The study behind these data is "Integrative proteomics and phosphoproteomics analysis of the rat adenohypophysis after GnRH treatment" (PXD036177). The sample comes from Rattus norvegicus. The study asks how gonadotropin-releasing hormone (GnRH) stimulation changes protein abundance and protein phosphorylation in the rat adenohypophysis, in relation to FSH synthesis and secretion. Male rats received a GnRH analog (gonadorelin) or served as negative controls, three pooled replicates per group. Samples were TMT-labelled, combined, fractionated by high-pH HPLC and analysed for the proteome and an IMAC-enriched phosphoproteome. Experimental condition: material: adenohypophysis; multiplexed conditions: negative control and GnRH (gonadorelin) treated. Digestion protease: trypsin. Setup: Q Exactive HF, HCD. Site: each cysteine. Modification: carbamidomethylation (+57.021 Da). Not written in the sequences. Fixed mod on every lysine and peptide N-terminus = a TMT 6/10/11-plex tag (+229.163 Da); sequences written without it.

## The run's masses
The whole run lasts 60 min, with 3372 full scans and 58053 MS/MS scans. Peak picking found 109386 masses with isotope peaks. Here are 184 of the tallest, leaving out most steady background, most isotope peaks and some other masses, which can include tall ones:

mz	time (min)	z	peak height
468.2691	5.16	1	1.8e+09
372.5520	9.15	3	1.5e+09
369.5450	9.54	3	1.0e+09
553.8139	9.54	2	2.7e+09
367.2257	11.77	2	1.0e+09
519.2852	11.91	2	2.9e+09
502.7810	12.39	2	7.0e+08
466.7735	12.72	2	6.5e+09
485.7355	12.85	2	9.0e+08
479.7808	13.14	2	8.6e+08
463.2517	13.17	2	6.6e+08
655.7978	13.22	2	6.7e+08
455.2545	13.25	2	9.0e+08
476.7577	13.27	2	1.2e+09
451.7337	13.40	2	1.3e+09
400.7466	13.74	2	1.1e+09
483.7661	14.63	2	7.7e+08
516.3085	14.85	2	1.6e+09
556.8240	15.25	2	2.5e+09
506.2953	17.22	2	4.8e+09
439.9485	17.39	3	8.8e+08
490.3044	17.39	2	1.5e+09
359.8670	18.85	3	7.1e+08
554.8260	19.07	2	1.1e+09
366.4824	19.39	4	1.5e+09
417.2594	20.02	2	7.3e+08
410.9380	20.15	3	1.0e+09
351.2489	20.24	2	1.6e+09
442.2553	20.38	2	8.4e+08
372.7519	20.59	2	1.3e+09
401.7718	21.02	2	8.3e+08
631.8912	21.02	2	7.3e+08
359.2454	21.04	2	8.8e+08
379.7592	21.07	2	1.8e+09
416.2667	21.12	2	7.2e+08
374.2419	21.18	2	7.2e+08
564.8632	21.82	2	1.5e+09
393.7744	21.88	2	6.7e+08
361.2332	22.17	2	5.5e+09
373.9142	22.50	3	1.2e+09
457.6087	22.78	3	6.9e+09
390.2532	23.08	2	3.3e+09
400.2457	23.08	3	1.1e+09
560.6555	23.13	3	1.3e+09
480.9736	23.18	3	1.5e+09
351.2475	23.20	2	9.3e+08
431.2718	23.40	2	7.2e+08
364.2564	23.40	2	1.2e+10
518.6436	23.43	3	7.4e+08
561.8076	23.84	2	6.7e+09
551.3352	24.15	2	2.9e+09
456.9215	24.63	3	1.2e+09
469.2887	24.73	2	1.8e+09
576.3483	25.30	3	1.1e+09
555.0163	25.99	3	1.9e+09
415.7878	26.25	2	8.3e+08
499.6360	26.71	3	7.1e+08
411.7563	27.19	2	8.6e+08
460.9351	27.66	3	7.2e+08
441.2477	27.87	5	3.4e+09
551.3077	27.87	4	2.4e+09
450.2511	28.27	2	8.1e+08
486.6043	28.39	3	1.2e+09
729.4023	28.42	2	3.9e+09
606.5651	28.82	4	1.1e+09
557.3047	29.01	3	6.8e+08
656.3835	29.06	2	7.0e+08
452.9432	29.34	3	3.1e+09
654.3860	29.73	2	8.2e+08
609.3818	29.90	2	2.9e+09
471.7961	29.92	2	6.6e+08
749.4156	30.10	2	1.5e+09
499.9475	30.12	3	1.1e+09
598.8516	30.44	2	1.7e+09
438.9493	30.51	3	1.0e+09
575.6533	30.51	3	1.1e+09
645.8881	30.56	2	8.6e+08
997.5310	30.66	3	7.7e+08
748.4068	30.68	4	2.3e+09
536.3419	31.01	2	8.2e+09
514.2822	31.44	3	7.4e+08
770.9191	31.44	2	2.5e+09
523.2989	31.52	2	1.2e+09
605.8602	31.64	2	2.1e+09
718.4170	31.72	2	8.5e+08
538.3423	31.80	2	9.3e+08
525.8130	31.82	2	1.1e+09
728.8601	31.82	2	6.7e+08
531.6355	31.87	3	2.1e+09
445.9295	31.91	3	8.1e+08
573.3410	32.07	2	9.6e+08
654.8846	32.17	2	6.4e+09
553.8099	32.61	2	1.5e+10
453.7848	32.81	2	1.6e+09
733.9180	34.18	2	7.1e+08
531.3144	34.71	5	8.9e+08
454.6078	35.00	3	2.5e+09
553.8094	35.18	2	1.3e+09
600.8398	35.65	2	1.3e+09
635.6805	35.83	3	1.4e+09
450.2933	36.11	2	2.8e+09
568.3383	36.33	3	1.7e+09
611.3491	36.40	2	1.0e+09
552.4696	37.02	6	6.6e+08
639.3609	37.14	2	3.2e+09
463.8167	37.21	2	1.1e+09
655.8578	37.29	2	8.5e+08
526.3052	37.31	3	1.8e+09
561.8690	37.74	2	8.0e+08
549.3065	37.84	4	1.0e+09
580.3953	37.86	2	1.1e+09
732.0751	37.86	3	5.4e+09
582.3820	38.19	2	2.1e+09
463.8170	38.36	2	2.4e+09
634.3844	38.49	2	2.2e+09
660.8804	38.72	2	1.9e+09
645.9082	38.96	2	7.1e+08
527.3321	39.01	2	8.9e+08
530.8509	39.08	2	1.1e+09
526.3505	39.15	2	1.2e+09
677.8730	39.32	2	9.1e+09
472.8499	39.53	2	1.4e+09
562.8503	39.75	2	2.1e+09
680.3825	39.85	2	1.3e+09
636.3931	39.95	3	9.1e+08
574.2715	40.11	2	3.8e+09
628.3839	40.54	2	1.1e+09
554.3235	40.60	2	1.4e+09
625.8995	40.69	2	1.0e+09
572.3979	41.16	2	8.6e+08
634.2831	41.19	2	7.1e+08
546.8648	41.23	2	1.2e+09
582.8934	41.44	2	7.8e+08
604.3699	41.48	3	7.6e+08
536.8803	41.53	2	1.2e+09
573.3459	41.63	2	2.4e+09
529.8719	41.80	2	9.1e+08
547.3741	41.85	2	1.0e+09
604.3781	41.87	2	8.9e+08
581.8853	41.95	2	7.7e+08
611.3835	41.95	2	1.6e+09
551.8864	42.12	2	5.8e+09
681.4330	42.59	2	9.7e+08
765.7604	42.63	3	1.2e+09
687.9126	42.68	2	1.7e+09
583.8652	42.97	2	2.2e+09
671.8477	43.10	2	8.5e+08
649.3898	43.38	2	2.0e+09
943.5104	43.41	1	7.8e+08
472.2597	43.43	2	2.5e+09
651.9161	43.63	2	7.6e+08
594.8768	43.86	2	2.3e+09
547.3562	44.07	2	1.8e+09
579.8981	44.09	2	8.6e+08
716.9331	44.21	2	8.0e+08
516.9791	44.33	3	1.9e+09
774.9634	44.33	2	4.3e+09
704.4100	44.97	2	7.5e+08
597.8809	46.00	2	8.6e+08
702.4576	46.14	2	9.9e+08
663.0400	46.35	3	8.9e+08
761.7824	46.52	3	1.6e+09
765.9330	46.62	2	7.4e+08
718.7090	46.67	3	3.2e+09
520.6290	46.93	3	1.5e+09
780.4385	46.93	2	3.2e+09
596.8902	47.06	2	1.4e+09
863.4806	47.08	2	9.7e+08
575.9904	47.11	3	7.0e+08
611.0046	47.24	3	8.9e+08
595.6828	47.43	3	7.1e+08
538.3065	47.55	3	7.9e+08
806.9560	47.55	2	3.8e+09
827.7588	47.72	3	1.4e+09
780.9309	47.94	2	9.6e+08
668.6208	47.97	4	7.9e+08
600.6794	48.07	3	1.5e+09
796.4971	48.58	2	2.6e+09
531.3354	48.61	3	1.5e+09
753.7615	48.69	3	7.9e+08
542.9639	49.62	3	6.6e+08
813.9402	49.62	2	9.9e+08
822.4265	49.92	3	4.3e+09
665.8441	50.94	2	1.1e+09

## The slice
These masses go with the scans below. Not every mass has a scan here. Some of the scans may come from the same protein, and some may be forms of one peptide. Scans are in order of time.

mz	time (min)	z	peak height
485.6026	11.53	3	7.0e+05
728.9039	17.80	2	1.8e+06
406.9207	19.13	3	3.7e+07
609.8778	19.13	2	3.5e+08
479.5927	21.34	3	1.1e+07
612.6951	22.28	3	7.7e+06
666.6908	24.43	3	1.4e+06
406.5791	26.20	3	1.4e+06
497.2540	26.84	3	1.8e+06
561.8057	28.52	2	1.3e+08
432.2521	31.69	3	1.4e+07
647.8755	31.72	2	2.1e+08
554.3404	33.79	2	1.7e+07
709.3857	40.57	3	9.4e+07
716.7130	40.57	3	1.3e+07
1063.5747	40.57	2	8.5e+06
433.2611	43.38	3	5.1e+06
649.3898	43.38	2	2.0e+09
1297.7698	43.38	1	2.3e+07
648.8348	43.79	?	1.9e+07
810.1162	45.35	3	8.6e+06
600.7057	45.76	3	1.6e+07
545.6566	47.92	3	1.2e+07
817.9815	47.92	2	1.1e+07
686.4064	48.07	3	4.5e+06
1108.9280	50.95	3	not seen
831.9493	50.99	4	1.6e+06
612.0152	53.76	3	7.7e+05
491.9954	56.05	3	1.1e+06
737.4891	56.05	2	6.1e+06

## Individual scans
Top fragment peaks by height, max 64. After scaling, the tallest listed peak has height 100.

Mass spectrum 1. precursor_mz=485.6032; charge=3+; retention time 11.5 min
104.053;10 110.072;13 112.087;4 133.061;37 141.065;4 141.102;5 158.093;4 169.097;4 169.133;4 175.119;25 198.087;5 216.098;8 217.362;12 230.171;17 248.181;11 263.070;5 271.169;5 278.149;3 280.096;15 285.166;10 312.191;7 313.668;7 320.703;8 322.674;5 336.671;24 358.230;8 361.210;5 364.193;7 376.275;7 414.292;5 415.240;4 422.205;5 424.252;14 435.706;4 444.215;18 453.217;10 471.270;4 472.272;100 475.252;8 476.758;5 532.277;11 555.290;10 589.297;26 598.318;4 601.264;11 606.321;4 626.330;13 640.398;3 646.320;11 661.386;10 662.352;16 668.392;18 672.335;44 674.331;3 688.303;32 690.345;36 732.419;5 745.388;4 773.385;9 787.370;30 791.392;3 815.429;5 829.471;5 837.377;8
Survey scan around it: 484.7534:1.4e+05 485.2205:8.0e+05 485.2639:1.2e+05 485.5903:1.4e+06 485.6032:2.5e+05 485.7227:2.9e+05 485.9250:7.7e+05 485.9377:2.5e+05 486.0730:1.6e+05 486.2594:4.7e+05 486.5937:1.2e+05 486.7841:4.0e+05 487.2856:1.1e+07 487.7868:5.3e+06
Best match: GHMAPAGNNK - 90%
Protein: Exo/endonuclease G (Exog, A0ABK0LY75)
Peaks accounted for:
m/z 104.053: M immonium
m/z 110.072: H immonium
m/z 230.171: tag ion
m/z 278.149: b_3^2
m/z 313.668: b_4^2
m/z 376.275: y_1
m/z 415.240: y_6^2
m/z 424.252: b_2
m/z 555.290: b_3
m/z 626.330: b_4
m/z 661.386: y_4
m/z 732.419: y_5
m/z 829.471: y_6

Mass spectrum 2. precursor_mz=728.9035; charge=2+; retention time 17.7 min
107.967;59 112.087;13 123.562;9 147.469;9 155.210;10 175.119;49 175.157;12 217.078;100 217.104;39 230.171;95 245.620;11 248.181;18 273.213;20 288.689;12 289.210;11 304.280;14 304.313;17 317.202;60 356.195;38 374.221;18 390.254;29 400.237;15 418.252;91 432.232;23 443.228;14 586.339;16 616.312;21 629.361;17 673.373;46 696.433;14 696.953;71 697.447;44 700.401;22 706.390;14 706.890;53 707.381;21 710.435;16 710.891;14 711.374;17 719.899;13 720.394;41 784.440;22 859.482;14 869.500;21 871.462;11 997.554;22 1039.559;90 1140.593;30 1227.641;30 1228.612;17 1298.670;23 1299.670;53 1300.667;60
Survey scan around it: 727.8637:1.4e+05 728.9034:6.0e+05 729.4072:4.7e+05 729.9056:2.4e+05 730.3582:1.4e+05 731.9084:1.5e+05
Best match: STPASPVQSPTR - 99%
Protein: Beta-adducin (Add2, Q05764)
Peaks accounted for:
m/z 112.087: R-NH3 immonium
m/z 175.119: y_1
m/z 230.171: tag ion
m/z 289.210: a_1
m/z 317.202: b_1
m/z 356.195: y_3-NH3
m/z 390.254: a_2
m/z 400.237: b_2-H2O
m/z 418.252: b_2
m/z 443.228: y_4-NH3
m/z 586.339: b_4
m/z 673.373: b_5
m/z 719.899: precursor-H2O^2
m/z 720.394: precursor-NH3^2
m/z 784.440: y_7
m/z 869.500: b_7
m/z 871.462: y_8
m/z 997.554: b_8
m/z 1039.559: y_10
m/z 1140.593: y_11

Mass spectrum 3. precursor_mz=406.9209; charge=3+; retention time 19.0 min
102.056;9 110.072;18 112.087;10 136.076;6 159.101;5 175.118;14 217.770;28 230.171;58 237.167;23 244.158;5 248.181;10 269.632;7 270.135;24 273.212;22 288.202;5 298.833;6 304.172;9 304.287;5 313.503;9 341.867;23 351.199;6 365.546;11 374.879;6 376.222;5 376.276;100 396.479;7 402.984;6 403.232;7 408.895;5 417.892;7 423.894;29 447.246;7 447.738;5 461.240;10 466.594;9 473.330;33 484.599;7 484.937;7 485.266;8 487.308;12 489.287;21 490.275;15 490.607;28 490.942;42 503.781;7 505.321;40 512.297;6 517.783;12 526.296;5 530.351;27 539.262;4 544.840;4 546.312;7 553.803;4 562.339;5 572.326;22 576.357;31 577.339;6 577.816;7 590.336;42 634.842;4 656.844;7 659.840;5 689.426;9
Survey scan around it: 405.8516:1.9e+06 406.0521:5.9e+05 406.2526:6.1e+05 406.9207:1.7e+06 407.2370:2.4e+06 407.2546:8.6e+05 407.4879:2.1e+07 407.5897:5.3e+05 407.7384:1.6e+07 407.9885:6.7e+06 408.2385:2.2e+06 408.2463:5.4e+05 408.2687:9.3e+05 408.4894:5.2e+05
Best match: TSATVGPK - 98%
Protein: Histone H2A (H2ax, A0ABK0LP06)
Peaks accounted for:
m/z 230.171: tag ion
m/z 237.167: y_2^2
m/z 376.276: y_1
m/z 473.330: y_2
m/z 489.287: b_3
m/z 530.351: y_3
m/z 562.339: a_4
m/z 572.326: b_4-H2O
m/z 590.336: b_4

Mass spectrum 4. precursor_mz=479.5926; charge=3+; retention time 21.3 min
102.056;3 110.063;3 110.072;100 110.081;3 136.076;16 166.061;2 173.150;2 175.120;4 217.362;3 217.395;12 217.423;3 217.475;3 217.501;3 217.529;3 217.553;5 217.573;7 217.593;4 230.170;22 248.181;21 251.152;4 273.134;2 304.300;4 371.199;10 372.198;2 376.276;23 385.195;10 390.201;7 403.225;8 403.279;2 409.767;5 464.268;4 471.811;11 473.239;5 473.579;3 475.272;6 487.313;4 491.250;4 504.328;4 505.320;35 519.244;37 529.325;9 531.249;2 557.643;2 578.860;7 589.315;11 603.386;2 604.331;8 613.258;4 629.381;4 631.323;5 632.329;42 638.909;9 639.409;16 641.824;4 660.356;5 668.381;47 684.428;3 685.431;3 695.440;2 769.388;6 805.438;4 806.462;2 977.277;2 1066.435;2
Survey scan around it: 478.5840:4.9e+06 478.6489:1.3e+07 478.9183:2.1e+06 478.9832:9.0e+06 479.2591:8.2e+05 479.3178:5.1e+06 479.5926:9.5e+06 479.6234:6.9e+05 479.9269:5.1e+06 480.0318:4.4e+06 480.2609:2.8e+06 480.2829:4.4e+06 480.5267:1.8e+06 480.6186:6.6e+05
Best match: CELHYEK - 99%
Protein: Haptoglobin (Hp, P06866)
Peaks accounted for:
m/z 102.056: E immonium
m/z 110.072: H immonium
m/z 136.076: Y immonium
m/z 230.170: tag ion
m/z 251.152: LH internal
m/z 376.276: y_1
m/z 385.195: b_4^2
m/z 390.201: b_1
m/z 403.225: y_4^2
m/z 487.313: y_2-H2O
m/z 491.250: a_2
m/z 505.320: y_2
m/z 519.244: b_2
m/z 531.249: b_6^2
m/z 604.331: a_3
m/z 632.329: b_3
m/z 668.381: y_3
m/z 769.388: b_4
m/z 805.438: y_4

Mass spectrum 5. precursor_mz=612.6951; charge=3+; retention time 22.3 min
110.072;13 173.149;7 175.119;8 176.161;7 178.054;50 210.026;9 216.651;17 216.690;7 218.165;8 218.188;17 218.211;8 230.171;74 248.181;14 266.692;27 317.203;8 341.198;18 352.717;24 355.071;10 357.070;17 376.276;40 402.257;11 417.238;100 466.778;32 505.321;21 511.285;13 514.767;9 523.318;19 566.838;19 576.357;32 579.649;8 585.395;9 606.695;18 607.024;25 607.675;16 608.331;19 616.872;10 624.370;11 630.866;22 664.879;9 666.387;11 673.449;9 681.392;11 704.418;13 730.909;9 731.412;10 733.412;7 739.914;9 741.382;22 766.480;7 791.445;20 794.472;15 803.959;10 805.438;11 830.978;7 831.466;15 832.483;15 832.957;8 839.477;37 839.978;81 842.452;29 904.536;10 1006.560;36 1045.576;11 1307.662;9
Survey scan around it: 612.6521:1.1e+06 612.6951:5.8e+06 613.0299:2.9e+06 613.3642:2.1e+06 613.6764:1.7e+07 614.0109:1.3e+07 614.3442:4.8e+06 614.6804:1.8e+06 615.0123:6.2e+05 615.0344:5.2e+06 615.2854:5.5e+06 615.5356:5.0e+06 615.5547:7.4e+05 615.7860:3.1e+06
Best match: SKEELSQAEK - 99%
Protein: Disabled homolog 2-interacting protein (Dab2ip, Q6P730)
Peaks accounted for:
m/z 230.171: tag ion
m/z 317.203: b_1
m/z 352.717: y_4^2
m/z 376.276: y_1
m/z 402.257: b_3^2
m/z 466.778: b_4^2
m/z 505.321: y_2
m/z 523.318: b_5^2
m/z 566.838: b_6^2
m/z 576.357: y_3
m/z 606.695: precursor-H2O^3
m/z 607.024: precursor-NH3^3
m/z 630.866: b_7^2
m/z 666.387: b_8^2
m/z 704.418: y_4
m/z 730.909: b_9^2
m/z 731.412: b_9^2 M+1
m/z 791.445: y_5
m/z 904.536: y_6

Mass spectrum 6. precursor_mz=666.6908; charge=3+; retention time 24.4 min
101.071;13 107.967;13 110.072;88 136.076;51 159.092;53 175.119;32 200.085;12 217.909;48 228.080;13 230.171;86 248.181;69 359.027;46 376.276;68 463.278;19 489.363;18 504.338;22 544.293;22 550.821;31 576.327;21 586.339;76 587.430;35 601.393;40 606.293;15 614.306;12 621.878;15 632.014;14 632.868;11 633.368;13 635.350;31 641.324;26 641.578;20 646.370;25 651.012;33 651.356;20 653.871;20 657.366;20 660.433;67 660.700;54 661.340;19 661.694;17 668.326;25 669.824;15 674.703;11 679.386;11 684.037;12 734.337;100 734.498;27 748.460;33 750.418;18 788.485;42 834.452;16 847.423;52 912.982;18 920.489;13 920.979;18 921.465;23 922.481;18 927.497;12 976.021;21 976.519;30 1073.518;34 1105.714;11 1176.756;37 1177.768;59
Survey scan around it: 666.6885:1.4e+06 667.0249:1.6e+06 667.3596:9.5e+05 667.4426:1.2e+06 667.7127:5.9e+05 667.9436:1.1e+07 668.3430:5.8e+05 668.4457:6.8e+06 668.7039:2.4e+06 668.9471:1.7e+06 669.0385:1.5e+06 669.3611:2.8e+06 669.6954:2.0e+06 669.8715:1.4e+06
Best match: CSAADLPEHQGNLK - 99%
Protein: Disabled homolog 2-interacting protein (Dab2ip, Q6P730)
Peaks accounted for:
m/z 101.071: Q immonium
m/z 110.072: H immonium
m/z 230.171: tag ion
m/z 376.276: y_1
m/z 463.278: y_6^2
m/z 489.363: y_2
m/z 576.327: y_8^2
m/z 632.868: y_9^2
m/z 633.368: y_9^2 M+1
m/z 660.433: y_4
m/z 669.824: b_10^2
m/z 734.337: b_5
m/z 788.485: y_5
m/z 847.423: b_6
m/z 1073.518: b_8

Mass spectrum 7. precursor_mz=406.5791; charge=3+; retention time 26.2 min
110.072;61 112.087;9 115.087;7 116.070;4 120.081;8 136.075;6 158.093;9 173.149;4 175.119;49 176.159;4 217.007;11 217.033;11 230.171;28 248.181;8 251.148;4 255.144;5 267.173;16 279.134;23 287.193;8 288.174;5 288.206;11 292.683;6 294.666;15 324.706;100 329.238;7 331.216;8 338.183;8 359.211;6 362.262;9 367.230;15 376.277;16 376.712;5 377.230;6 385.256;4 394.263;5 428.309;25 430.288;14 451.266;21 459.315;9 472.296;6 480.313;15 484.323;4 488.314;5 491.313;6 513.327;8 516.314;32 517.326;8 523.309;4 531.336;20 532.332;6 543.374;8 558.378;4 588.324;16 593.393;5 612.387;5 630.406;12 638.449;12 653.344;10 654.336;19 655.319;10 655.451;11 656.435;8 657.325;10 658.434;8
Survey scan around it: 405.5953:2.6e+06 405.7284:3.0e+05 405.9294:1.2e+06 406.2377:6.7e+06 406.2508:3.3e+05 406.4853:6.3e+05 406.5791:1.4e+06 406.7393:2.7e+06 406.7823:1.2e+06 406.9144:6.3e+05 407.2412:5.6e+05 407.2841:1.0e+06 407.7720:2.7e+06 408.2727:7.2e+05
Best match: TVTVHLYR - 99%
Protein: Disabled homolog 2-interacting protein (Dab2ip, Q6P730)
Peaks accounted for:
m/z 110.072: H immonium
m/z 112.087: R-NH3 immonium
m/z 136.075: Y immonium
m/z 158.093: y_1-NH3
m/z 175.119: y_1
m/z 230.171: tag ion
m/z 294.666: y_4^2
m/z 331.216: b_1
m/z 338.183: y_2
m/z 430.288: b_2
m/z 451.266: y_3
m/z 513.327: b_3-H2O
m/z 531.336: b_3
m/z 588.324: y_4
m/z 612.387: b_4-H2O
m/z 630.406: b_4

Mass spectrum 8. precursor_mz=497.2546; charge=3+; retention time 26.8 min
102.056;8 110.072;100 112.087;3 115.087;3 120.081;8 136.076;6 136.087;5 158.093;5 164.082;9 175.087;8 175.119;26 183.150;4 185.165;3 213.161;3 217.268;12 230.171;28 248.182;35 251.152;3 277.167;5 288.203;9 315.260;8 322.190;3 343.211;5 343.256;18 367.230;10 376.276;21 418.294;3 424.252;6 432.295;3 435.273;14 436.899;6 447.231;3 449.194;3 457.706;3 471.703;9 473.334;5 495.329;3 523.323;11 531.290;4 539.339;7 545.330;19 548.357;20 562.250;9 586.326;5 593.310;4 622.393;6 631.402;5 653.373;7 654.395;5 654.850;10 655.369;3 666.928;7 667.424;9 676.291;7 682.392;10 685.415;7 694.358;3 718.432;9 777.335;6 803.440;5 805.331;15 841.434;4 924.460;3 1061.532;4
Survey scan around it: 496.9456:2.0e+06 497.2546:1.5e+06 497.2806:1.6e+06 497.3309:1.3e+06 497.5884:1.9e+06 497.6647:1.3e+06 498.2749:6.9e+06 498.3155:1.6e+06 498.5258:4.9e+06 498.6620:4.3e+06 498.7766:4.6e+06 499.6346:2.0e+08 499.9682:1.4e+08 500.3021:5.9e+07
Best match: CGDNEHLIFR - 99%
Protein: Disabled homolog 2-interacting protein (Dab2ip, Q6P730)
Peaks accounted for:
m/z 102.056: E immonium
m/z 110.072: H immonium
m/z 112.087: R-NH3 immonium
m/z 120.081: F immonium
m/z 158.093: y_1-NH3
m/z 175.119: y_1
m/z 230.171: tag ion
m/z 322.190: y_2
m/z 343.211: y_5^2
m/z 435.273: y_3
m/z 471.703: b_6^2
m/z 548.357: y_4
m/z 562.250: b_3
m/z 676.291: b_4
m/z 685.415: y_5
m/z 805.331: b_5

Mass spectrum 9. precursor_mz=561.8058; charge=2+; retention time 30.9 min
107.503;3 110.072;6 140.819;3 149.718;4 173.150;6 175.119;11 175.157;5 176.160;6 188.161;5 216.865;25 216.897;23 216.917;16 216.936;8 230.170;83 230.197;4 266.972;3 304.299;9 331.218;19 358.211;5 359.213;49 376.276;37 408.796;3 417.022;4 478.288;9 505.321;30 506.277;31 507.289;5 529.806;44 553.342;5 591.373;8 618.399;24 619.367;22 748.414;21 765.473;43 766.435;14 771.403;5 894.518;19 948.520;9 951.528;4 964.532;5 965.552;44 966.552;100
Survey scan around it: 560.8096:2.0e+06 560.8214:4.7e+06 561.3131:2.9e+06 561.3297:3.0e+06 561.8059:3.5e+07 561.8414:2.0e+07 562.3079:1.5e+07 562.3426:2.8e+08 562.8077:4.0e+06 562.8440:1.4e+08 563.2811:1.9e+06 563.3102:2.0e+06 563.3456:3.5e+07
Best match: unidentified

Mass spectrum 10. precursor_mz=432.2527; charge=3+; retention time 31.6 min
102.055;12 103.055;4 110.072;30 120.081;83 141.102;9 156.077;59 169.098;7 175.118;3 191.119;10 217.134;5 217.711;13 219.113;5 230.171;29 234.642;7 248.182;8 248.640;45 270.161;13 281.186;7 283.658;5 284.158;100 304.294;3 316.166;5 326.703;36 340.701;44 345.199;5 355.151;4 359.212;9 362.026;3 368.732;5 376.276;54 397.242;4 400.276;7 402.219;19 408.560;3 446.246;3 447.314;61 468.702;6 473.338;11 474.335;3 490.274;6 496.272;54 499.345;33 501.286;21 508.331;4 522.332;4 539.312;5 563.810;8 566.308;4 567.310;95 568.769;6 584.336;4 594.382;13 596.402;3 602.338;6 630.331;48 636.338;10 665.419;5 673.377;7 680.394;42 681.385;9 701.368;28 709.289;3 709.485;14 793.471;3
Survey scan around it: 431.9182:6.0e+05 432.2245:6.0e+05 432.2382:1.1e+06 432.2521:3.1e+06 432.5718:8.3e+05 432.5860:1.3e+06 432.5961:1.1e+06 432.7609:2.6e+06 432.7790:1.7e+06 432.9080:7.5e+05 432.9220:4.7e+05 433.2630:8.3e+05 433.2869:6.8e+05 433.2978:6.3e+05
Best match: GDVEAFAK - 99%
Protein: Proteasomal ubiquitin receptor ADRM1 (Adrm1, Q9JMB5)
Peaks accounted for:
m/z 102.055: E immonium
m/z 120.081: F immonium
m/z 230.171: tag ion
m/z 376.276: y_1
m/z 402.219: b_2
m/z 447.314: y_2
m/z 496.272: y_7-NH3^2
m/z 501.286: b_3
m/z 594.382: y_3
m/z 602.338: a_4
m/z 630.331: b_4
m/z 665.419: y_4
m/z 673.377: a_5
m/z 701.368: b_5

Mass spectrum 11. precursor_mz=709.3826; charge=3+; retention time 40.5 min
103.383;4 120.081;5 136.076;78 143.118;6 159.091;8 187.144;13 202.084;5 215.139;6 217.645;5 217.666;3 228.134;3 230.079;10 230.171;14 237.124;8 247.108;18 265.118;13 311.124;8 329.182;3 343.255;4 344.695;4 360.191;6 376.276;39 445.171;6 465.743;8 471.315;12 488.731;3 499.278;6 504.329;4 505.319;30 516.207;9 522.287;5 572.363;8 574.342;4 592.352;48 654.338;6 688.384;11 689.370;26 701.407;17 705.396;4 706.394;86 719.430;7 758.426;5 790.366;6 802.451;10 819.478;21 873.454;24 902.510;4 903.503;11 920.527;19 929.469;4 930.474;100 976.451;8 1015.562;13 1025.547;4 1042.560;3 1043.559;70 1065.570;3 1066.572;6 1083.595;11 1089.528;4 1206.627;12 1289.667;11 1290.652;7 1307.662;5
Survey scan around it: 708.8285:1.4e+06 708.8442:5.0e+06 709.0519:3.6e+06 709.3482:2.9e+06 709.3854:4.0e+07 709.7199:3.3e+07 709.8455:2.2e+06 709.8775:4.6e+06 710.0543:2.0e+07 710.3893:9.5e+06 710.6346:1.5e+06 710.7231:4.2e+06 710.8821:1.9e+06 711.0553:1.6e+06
Best match: LQTEGDGIYTLNSEK - 99%
Protein: Haptoglobin (Hp, P06866)
Peaks accounted for:
m/z 136.076: Y immonium
m/z 187.144: TL-CO internal
m/z 202.084: NS internal
m/z 215.139: TL internal
m/z 228.134: LN internal
m/z 230.079: GDG internal
m/z 230.171: tag ion
m/z 237.124: YT-CO internal
m/z 247.108: YT-H2O internal
m/z 265.118: YT internal
m/z 329.182: TLN internal
m/z 343.255: b_1
m/z 344.695: y_4-H2O^2
m/z 376.276: y_1
m/z 471.315: b_2
m/z 505.319: y_2
m/z 572.363: b_3
m/z 574.342: y_3-H2O
m/z 592.352: y_3
m/z 688.384: y_4-H2O
m/z 689.370: y_4-NH3
m/z 701.407: b_4
m/z 706.394: y_4
m/z 758.426: b_5
m/z 802.451: y_5-NH3
m/z 819.478: y_5
m/z 873.454: b_6
m/z 902.510: y_6-H2O
m/z 903.503: y_6-NH3
m/z 920.527: y_6
m/z 930.474: b_7
m/z 1015.562: a_8
m/z 1025.547: b_8-H2O
m/z 1043.559: b_8
m/z 1065.570: y_7-H2O
m/z 1066.572: y_7-NH3
m/z 1083.595: y_7
m/z 1206.627: b_9
m/z 1289.667: b_10-H2O
m/z 1290.652: b_10-NH3
m/z 1307.662: b_10

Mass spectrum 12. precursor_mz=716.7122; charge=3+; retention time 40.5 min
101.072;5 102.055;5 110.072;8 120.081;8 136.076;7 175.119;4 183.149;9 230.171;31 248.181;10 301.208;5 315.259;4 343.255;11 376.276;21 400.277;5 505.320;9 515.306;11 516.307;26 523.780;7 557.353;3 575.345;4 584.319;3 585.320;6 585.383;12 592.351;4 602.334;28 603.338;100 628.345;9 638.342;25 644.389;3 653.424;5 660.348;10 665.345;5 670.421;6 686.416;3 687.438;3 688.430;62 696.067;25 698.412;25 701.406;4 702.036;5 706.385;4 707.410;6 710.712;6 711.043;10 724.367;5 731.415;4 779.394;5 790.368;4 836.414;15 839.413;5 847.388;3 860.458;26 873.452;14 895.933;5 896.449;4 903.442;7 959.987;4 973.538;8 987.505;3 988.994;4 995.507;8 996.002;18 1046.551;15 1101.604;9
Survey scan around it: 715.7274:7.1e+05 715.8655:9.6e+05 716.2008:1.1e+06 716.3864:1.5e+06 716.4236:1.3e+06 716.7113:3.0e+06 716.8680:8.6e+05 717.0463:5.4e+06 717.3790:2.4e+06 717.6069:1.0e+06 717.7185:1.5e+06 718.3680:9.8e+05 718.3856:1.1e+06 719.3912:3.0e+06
Best match: none found

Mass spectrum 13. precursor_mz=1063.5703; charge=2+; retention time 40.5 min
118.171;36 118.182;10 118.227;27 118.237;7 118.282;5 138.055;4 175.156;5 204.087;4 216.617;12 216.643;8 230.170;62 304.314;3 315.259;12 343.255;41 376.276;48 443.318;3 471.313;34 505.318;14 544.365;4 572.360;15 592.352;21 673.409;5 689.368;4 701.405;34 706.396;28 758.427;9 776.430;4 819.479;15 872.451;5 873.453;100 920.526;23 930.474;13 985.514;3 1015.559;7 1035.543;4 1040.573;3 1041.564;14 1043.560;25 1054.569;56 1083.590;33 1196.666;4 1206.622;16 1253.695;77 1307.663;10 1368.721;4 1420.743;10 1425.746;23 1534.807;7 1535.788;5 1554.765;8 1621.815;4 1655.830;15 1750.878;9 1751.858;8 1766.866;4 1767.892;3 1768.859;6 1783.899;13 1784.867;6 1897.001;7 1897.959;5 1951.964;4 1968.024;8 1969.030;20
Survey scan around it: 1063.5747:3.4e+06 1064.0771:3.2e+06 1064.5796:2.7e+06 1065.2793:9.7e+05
Same neutral mass as scan 11, at another charge and at about the same time. Shared peaks include that scan's b_10, y_1, y_2, y_3, y_4, y_5, y_6 and y_7.
Best match: LQTEGDGIYTLNSEK - 99%
Protein: Haptoglobin (Hp, P06866)
Peaks accounted for:
m/z 230.170: tag ion
m/z 315.259: a_1
m/z 343.255: b_1
m/z 376.276: y_1
m/z 443.318: a_2
m/z 471.313: b_2
m/z 505.318: y_2
m/z 544.365: a_3
m/z 572.360: b_3
m/z 592.352: y_3
m/z 673.409: a_4
m/z 689.368: y_4-NH3
m/z 701.405: b_4
m/z 706.396: y_4
m/z 758.427: b_5
m/z 819.479: y_5
m/z 873.453: b_6
m/z 920.526: y_6
m/z 930.474: b_7
m/z 1015.559: a_8
m/z 1043.560: b_8
m/z 1054.569: precursor-H2O^2
m/z 1083.590: y_7
m/z 1196.666: y_8
m/z 1206.622: b_9
m/z 1253.695: y_9
m/z 1307.663: b_10
m/z 1368.721: y_10
m/z 1420.743: b_11
m/z 1425.746: y_11
m/z 1534.807: b_12
m/z 1621.815: b_13
m/z 1655.830: y_13
m/z 1750.878: b_14
m/z 1766.866: y_14-NH3
m/z 1783.899: y_14

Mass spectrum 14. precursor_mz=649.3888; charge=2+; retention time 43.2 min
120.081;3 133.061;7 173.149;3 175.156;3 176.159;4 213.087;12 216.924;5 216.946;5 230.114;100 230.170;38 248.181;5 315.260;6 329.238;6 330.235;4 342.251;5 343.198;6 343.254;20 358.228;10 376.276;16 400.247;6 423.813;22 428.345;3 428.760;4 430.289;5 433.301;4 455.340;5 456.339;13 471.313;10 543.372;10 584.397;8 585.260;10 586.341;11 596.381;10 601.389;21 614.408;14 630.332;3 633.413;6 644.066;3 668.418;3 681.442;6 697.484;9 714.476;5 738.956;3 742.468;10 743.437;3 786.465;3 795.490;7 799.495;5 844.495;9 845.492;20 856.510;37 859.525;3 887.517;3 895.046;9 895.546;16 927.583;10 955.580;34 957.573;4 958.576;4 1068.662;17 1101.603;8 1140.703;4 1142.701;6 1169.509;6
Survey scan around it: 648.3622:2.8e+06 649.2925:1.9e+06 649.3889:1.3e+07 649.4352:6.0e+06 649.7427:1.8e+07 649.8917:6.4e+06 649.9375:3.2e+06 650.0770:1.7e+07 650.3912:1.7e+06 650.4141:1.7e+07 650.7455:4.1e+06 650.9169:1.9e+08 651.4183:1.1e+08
Best match: VTIAQGGVLPN - 99%
Protein: Histone H2A (H2ax, A0ABK0LP06) (or a close relative)
Peaks accounted for:
m/z 133.061: y_1
m/z 213.087: y_2-NH3
m/z 230.114: y_2
m/z 230.170: tag ion
m/z 329.238: b_1
m/z 343.198: y_3
m/z 430.289: b_2
m/z 543.372: b_3
m/z 614.408: b_4
m/z 714.476: a_5
m/z 742.468: b_5
m/z 799.495: b_6
m/z 856.510: b_7
m/z 927.583: a_8
m/z 955.580: b_8
m/z 1068.662: b_9

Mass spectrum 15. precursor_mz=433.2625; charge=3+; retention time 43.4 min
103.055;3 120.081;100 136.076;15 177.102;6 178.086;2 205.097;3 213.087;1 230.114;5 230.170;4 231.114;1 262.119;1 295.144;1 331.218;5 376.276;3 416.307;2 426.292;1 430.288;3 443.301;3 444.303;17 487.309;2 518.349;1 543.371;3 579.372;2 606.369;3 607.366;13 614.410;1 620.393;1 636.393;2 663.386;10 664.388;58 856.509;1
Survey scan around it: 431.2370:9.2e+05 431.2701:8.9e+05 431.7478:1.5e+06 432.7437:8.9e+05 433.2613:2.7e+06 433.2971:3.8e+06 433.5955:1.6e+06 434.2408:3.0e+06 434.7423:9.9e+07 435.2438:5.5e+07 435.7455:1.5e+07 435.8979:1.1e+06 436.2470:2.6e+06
Same neutral mass as scan 14, at another charge and at about the same time. Shared peaks include scan 14's b_2, b_3, b_4, b_7 and y_2.
Best match: VTIAQGGVLPN - 80%; something else - 20%
Protein: Histone H2A (H2ax, A0ABK0LP06) (or a close relative), if the peptide is right
Peaks accounted for:
m/z 213.087: y_2-NH3
m/z 230.114: y_2
m/z 230.170: tag ion
m/z 430.288: b_2
m/z 543.371: b_3
m/z 614.410: b_4
m/z 856.509: b_7

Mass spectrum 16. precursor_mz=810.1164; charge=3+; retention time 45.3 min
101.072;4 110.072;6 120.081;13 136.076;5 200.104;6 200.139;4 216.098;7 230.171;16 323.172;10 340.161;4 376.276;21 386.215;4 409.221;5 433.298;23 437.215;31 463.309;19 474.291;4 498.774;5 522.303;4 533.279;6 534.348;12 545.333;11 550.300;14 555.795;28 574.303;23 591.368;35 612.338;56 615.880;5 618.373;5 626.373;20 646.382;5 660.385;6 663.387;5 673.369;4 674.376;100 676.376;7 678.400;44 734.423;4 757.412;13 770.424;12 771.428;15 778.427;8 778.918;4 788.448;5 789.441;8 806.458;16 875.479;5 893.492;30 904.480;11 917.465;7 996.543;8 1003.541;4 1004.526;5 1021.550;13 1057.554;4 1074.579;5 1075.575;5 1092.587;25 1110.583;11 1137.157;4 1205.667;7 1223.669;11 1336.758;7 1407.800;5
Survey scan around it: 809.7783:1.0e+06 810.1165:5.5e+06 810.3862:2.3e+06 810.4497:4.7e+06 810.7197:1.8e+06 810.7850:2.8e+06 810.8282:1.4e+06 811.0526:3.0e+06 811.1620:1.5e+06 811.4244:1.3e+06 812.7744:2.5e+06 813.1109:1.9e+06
Best match: MLAEPPQNLIAQSQSGTGK - 99%
Protein: RNA helicase (Ddx19b, A0A8I6GAE6)
Peaks accounted for:
m/z 101.072: Q immonium
m/z 200.104: AQ internal
m/z 216.098: QS internal
m/z 230.171: tag ion
m/z 323.172: PPQ internal
m/z 340.161: PQN internal
m/z 376.276: y_1
m/z 433.298: y_2
m/z 437.215: PPQN internal
m/z 474.291: b_2
m/z 534.348: y_3
m/z 545.333: b_3
m/z 550.300: PPQNL internal
m/z 591.368: y_4
m/z 646.382: a_4
m/z 660.385: y_5-H2O
m/z 663.387: PPQNLI internal
m/z 674.376: b_4
m/z 678.400: y_5
m/z 771.428: b_5
m/z 788.448: y_6-H2O
m/z 806.458: y_6
m/z 875.479: y_7-H2O
m/z 893.492: y_7
m/z 996.543: b_7
m/z 1003.541: y_8-H2O
m/z 1004.526: y_8-NH3
m/z 1021.550: y_8
m/z 1074.579: y_9-H2O
m/z 1075.575: y_9-H2O M+1
m/z 1092.587: y_9
m/z 1110.583: b_8
m/z 1205.667: y_10
m/z 1223.669: b_9
m/z 1336.758: b_10
m/z 1407.800: b_11

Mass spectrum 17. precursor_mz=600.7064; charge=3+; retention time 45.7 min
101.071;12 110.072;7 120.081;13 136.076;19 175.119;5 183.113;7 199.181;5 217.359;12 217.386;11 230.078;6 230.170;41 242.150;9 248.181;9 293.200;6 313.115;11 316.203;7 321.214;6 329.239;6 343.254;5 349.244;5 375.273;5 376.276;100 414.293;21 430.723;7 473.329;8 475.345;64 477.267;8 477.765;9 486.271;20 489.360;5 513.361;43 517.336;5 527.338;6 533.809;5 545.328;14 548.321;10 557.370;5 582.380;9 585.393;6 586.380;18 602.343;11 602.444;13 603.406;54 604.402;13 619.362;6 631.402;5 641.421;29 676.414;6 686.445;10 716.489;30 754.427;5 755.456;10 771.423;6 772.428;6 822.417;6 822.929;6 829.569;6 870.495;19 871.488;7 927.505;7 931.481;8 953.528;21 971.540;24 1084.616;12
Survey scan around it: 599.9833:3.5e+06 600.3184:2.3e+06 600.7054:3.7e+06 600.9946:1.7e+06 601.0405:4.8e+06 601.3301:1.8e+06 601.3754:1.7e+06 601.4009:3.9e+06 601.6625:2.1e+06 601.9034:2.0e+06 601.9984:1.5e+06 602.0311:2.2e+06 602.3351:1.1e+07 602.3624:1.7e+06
Best match: ALVQNDTLLQVK - 99%
Protein: H1.10 linker histone (H1f10, D3ZIX4)
Peaks accounted for:
m/z 101.071: Q immonium
m/z 230.078: ND internal
m/z 230.170: tag ion
m/z 242.150: LQ internal
m/z 376.276: y_1
m/z 414.293: b_2
m/z 475.345: y_2
m/z 513.361: b_3
m/z 585.393: y_3-H2O
m/z 586.380: y_3-NH3
m/z 603.406: y_3
m/z 641.421: b_4
m/z 716.489: y_4
m/z 755.456: b_5
m/z 829.569: y_5
m/z 870.495: b_6
m/z 953.528: b_7-H2O
m/z 971.540: b_7
m/z 1084.616: b_8

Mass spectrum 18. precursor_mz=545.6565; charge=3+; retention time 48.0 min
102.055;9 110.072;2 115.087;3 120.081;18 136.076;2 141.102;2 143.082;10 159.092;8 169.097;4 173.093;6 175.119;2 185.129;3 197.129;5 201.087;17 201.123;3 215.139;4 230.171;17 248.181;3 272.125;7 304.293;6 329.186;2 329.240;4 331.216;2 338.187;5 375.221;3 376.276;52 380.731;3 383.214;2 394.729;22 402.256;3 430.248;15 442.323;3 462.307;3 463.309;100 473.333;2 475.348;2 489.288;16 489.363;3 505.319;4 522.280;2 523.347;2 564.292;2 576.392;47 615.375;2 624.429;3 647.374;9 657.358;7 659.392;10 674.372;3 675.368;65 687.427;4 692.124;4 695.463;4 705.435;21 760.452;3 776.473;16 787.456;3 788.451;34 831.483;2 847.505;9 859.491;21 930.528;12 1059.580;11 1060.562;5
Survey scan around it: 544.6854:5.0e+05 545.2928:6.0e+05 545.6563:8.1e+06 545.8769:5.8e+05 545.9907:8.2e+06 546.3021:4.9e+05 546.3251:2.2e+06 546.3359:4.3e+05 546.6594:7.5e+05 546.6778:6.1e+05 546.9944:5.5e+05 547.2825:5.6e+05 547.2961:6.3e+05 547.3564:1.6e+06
Best match: TASWLAAELSK - 99%
Protein: RNA helicase (Ddx19b, A0A8I6GAE6)
Peaks accounted for:
m/z 102.055: E immonium
m/z 115.087: AA-CO internal
m/z 143.082: AA internal
m/z 159.092: W immonium
m/z 173.093: AE-CO internal
m/z 185.129: LA internal
m/z 201.087: AE internal
m/z 201.123: LS internal
m/z 230.171: tag ion
m/z 272.125: AAE internal
m/z 331.216: b_1
m/z 376.276: y_1
m/z 402.256: b_2
m/z 463.309: y_2
m/z 489.288: b_3
m/z 576.392: y_3
m/z 647.374: a_4
m/z 657.358: b_4-H2O
m/z 675.368: b_4
m/z 687.427: y_4-H2O
m/z 705.435: y_4
m/z 760.452: a_5
m/z 776.473: y_5
m/z 788.451: b_5
m/z 847.505: y_6
m/z 859.491: b_6
m/z 930.528: b_7

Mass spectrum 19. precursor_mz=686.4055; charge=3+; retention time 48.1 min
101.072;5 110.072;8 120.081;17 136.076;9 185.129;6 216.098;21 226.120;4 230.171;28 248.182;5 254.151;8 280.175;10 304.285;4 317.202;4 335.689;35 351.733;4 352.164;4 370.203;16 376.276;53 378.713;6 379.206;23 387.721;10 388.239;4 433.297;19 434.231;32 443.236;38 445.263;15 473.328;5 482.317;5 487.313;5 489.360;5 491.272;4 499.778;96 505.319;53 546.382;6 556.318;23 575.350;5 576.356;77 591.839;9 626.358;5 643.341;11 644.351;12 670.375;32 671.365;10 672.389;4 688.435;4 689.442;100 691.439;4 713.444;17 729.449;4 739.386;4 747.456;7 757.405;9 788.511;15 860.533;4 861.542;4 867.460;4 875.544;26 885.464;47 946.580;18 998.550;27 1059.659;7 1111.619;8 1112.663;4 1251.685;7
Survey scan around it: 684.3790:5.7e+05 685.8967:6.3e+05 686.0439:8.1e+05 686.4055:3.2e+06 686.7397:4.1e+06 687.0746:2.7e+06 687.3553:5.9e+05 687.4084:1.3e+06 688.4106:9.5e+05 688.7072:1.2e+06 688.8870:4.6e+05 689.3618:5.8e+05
Best match: SAGPQSQLLASVIAEK - 99%
Protein: Beta-adducin (Add2, Q05764)
Peaks accounted for:
m/z 101.072: Q immonium
m/z 185.129: LA internal
m/z 216.098: QS internal
m/z 226.120: PQ internal
m/z 230.171: tag ion
m/z 317.202: b_1
m/z 376.276: y_1
m/z 388.239: b_2
m/z 445.263: b_3
m/z 487.313: y_2-H2O
m/z 505.319: y_2
m/z 576.356: y_3
m/z 670.375: b_5
m/z 689.442: y_4
m/z 739.386: b_6-H2O
m/z 757.405: b_6
m/z 788.511: y_5
m/z 867.460: b_7-H2O
m/z 875.544: y_6
m/z 885.464: b_7
m/z 946.580: y_7
m/z 998.550: b_8
m/z 1059.659: y_8
m/z 1251.685: b_11-H2O

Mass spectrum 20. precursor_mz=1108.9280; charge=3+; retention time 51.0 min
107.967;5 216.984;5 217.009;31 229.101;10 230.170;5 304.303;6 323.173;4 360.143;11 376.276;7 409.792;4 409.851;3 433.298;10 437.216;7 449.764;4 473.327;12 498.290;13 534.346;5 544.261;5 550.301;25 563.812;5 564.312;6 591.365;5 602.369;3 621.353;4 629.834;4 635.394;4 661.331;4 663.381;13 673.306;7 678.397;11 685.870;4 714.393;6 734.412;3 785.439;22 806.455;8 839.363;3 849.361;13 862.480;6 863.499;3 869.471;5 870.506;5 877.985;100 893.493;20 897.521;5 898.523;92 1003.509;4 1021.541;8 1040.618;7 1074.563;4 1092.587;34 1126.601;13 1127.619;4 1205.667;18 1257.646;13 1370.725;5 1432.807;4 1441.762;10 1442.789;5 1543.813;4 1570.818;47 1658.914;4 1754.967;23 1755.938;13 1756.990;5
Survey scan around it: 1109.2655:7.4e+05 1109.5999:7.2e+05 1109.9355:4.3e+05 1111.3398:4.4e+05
Compared with scan 16, the neutral mass is about 896.43 Da heavier. Shared peaks include scan 16's y_3, y_4, y_5, y_6, y_7, y_8, y_9 and y_10. Moved by the same mass: that scan's b_2 to 1370.725 (b_10 here), b_3 to 1441.762 (b_11 here), b_4 to 1570.818 (b_12 here).
Best match: IQENALPMMLAEPPQNLIAQSQSGTGK - 99%
Protein: a variant or close relative of RNA helicase (Ddx19b, A0A8I6GAE6)
Peaks accounted for:
m/z 229.101: PM internal
m/z 230.170: tag ion
m/z 323.173: PPQ internal
m/z 360.143: PMM internal
m/z 376.276: y_1
m/z 433.298: y_2
m/z 437.216: PPQN internal
m/z 534.346: y_3
m/z 544.261: PMMLA internal
m/z 550.301: PPQNL internal
m/z 591.365: y_4
m/z 663.381: PPQNLI internal
m/z 673.306: PMMLAE internal
m/z 678.397: y_5
m/z 714.393: b_4
m/z 785.439: b_5
m/z 806.455: y_6
m/z 869.471: y_15-NH3^2
m/z 877.985: y_15^2
m/z 893.493: y_7
m/z 898.523: b_6
m/z 1021.541: y_8
m/z 1074.563: y_9-H2O
m/z 1092.587: y_9
m/z 1126.601: b_8
m/z 1205.667: y_10
m/z 1257.646: b_9
m/z 1370.725: b_10
m/z 1432.807: y_12
m/z 1441.762: b_11
m/z 1543.813: y_13-NH3
m/z 1570.818: b_12
m/z 1754.967: y_15

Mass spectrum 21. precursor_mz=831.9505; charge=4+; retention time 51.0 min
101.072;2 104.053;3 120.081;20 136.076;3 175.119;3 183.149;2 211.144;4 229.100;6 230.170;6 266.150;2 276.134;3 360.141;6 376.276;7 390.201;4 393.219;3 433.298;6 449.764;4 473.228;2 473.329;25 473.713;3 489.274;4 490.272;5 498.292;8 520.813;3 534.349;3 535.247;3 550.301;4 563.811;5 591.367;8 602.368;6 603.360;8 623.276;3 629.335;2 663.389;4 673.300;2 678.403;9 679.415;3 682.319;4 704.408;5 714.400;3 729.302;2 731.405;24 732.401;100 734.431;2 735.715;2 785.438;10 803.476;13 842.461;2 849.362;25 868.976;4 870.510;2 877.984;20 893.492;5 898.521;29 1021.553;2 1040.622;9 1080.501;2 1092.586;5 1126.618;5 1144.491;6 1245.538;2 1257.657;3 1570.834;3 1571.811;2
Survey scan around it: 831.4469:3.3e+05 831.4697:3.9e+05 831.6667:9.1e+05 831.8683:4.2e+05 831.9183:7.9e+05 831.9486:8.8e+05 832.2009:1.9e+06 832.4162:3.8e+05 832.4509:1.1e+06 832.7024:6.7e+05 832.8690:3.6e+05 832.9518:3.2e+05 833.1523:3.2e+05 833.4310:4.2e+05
The same neutral mass as scan 20, in a different charge state and at about the same time. Recurring here: scan 20's y_2, y_3, y_4, y_5, y_7, y_8, y_9 and y_15^2.
Best match: IQENALPMMLAEPPQNLIAQSQSGTGK - 99%
Protein: a variant or close relative of RNA helicase (Ddx19b, A0A8I6GAE6)
Peaks accounted for:
m/z 101.072: Q immonium
m/z 104.053: M immonium
m/z 230.170: tag ion
m/z 360.141: PMM internal
m/z 376.276: y_1
m/z 433.298: y_2
m/z 473.228: LPMM internal
m/z 534.349: y_3
m/z 550.301: PPQNL internal
m/z 591.367: y_4
m/z 678.403: y_5
m/z 714.400: b_4
m/z 785.438: b_5
m/z 868.976: y_15-H2O^2
m/z 877.984: y_15^2
m/z 893.492: y_7
m/z 898.521: b_6
m/z 1021.553: y_8
m/z 1092.586: y_9
m/z 1126.618: b_8
m/z 1257.657: b_9
m/z 1570.834: b_12

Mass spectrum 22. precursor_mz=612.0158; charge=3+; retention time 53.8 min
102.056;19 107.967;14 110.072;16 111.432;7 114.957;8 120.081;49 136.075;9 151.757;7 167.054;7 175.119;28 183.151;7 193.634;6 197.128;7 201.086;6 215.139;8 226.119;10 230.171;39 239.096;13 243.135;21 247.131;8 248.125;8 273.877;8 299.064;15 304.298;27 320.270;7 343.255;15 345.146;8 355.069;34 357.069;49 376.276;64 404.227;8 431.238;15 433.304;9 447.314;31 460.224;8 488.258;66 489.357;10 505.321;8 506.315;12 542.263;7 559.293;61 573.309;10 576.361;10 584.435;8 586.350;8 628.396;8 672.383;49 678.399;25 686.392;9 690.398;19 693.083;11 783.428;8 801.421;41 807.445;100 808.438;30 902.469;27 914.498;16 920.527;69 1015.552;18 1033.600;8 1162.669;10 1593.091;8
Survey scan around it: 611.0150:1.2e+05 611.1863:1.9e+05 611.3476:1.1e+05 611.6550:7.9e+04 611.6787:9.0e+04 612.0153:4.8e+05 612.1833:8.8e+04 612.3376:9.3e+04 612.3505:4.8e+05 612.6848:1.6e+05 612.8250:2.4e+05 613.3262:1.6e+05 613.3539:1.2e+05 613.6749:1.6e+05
Best match: YLTAEILELAGNAAR - 98%
Protein: Histone H2A (H2ax, A0ABK0LP06) (or a close relative)
Peaks accounted for:
m/z 102.056: E immonium
m/z 136.075: Y immonium
m/z 175.119: y_1
m/z 197.128: LT-H2O internal
m/z 201.086: AE internal
m/z 215.139: LT internal
m/z 230.171: tag ion
m/z 243.135: EI internal
m/z 431.238: y_4
m/z 488.258: y_5
m/z 506.315: b_2
m/z 542.263: y_6-NH3
m/z 559.293: y_6
m/z 672.383: y_7
m/z 678.399: b_4
m/z 801.421: y_8
m/z 807.445: b_5
m/z 914.498: y_9
m/z 920.527: b_6
m/z 1033.600: b_7
m/z 1162.669: b_8

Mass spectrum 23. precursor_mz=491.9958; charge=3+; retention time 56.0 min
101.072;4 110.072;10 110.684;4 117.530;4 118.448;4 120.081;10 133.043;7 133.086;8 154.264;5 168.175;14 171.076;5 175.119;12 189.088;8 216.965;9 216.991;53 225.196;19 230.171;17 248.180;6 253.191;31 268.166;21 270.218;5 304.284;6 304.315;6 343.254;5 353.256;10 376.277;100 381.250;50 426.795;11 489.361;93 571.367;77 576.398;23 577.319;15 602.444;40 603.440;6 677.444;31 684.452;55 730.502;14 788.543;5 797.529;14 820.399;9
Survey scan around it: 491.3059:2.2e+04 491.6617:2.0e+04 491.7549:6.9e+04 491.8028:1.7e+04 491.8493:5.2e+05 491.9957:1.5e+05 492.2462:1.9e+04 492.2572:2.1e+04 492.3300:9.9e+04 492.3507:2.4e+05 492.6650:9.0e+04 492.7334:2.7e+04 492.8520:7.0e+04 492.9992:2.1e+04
Best match: ILDIITSLK - 99%
Protein: Beta-hexosaminidase subunit beta (Hexb, Q6AXR4)
Peaks accounted for:
m/z 171.076: TS-H2O internal
m/z 189.088: TS internal
m/z 230.171: tag ion
m/z 343.254: b_1
m/z 376.277: y_1
m/z 489.361: y_2
m/z 571.367: b_3
m/z 576.398: y_3
m/z 677.444: y_4
m/z 684.452: b_4
m/z 797.529: b_5

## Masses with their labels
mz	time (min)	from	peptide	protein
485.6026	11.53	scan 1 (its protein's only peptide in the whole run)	GHMAPAGNNK	Exog (rests on one peptide)
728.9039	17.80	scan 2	STPASPVQSPTR	Add2
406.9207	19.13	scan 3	TSATVGPK	H2ax
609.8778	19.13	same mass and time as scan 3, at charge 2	TSATVGPK	H2ax
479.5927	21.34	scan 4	CELHYEK	Hp
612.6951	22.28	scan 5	SKEELSQAEK	Dab2ip
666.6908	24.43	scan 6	CSAADLPEHQGNLK	Dab2ip
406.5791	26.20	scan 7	TVTVHLYR	Dab2ip
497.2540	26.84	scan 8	CGDNEHLIFR	Dab2ip
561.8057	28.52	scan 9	unassigned	-
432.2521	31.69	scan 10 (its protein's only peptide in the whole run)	GDVEAFAK	Adrm1 (rests on one peptide)
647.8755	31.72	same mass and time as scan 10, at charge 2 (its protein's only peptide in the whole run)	GDVEAFAK	Adrm1 (rests on one peptide)
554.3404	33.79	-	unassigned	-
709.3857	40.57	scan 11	LQTEGDGIYTLNSEK	Hp
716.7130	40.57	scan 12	unassigned	-
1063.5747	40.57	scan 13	LQTEGDGIYTLNSEK	Hp
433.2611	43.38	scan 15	VTIAQGGVLPN (uncertain)	H2ax (or a close relative), if the peptide is right
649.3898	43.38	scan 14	VTIAQGGVLPN	H2ax (or a close relative)
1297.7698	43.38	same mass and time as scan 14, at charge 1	VTIAQGGVLPN	H2ax (or a close relative)
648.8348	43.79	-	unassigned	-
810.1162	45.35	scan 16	MLAEPPQNLIAQSQSGTGK	Ddx19b
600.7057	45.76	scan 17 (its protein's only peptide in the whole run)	ALVQNDTLLQVK	H1f10 (rests on one peptide)
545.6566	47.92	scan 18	TASWLAAELSK	Ddx19b
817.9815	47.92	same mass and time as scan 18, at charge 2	TASWLAAELSK	Ddx19b
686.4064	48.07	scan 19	SAGPQSQLLASVIAEK	Add2
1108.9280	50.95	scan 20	IQENALPMMLAEPPQNLIAQSQSGTGK	a variant or close relative of Ddx19b
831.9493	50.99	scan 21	IQENALPMMLAEPPQNLIAQSQSGTGK	a variant or close relative of Ddx19b
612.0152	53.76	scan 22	YLTAEILELAGNAAR	H2ax (or a close relative)
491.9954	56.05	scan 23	ILDIITSLK	Hexb
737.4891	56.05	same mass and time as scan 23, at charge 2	ILDIITSLK	Hexb

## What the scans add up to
- Scans 2 and 19: 2 peptides of Beta-adducin (Add2, Q05764). These scans cover residues 512-527 and 598-609 of its 725 residues.
- Scans 3, 14 and 22: 3 peptides of Histone H2A (H2ax, A0ABK0LP06). These scans cover residues 58-72, 101-111 and 121-128 of its 143 residues. 2 of the peptides could also come from a close relative. Scan 15 may belong here too.
- Scans 4, 11 and 13: 2 peptides of Haptoglobin (Hp, P06866). These scans cover residues 58-72 and 250-256 of its 347 residues.
- Scans 5, 6, 7 and 8: 4 peptides of Disabled homolog 2-interacting protein (Dab2ip, Q6P730). These scans cover residues 77-84, 211-220, 266-279 and 838-847 of its 996 residues.
- Scans 16, 18, 20 and 21: 3 peptides of RNA helicase (Ddx19b, A0A8I6GAE6) or of its close relatives.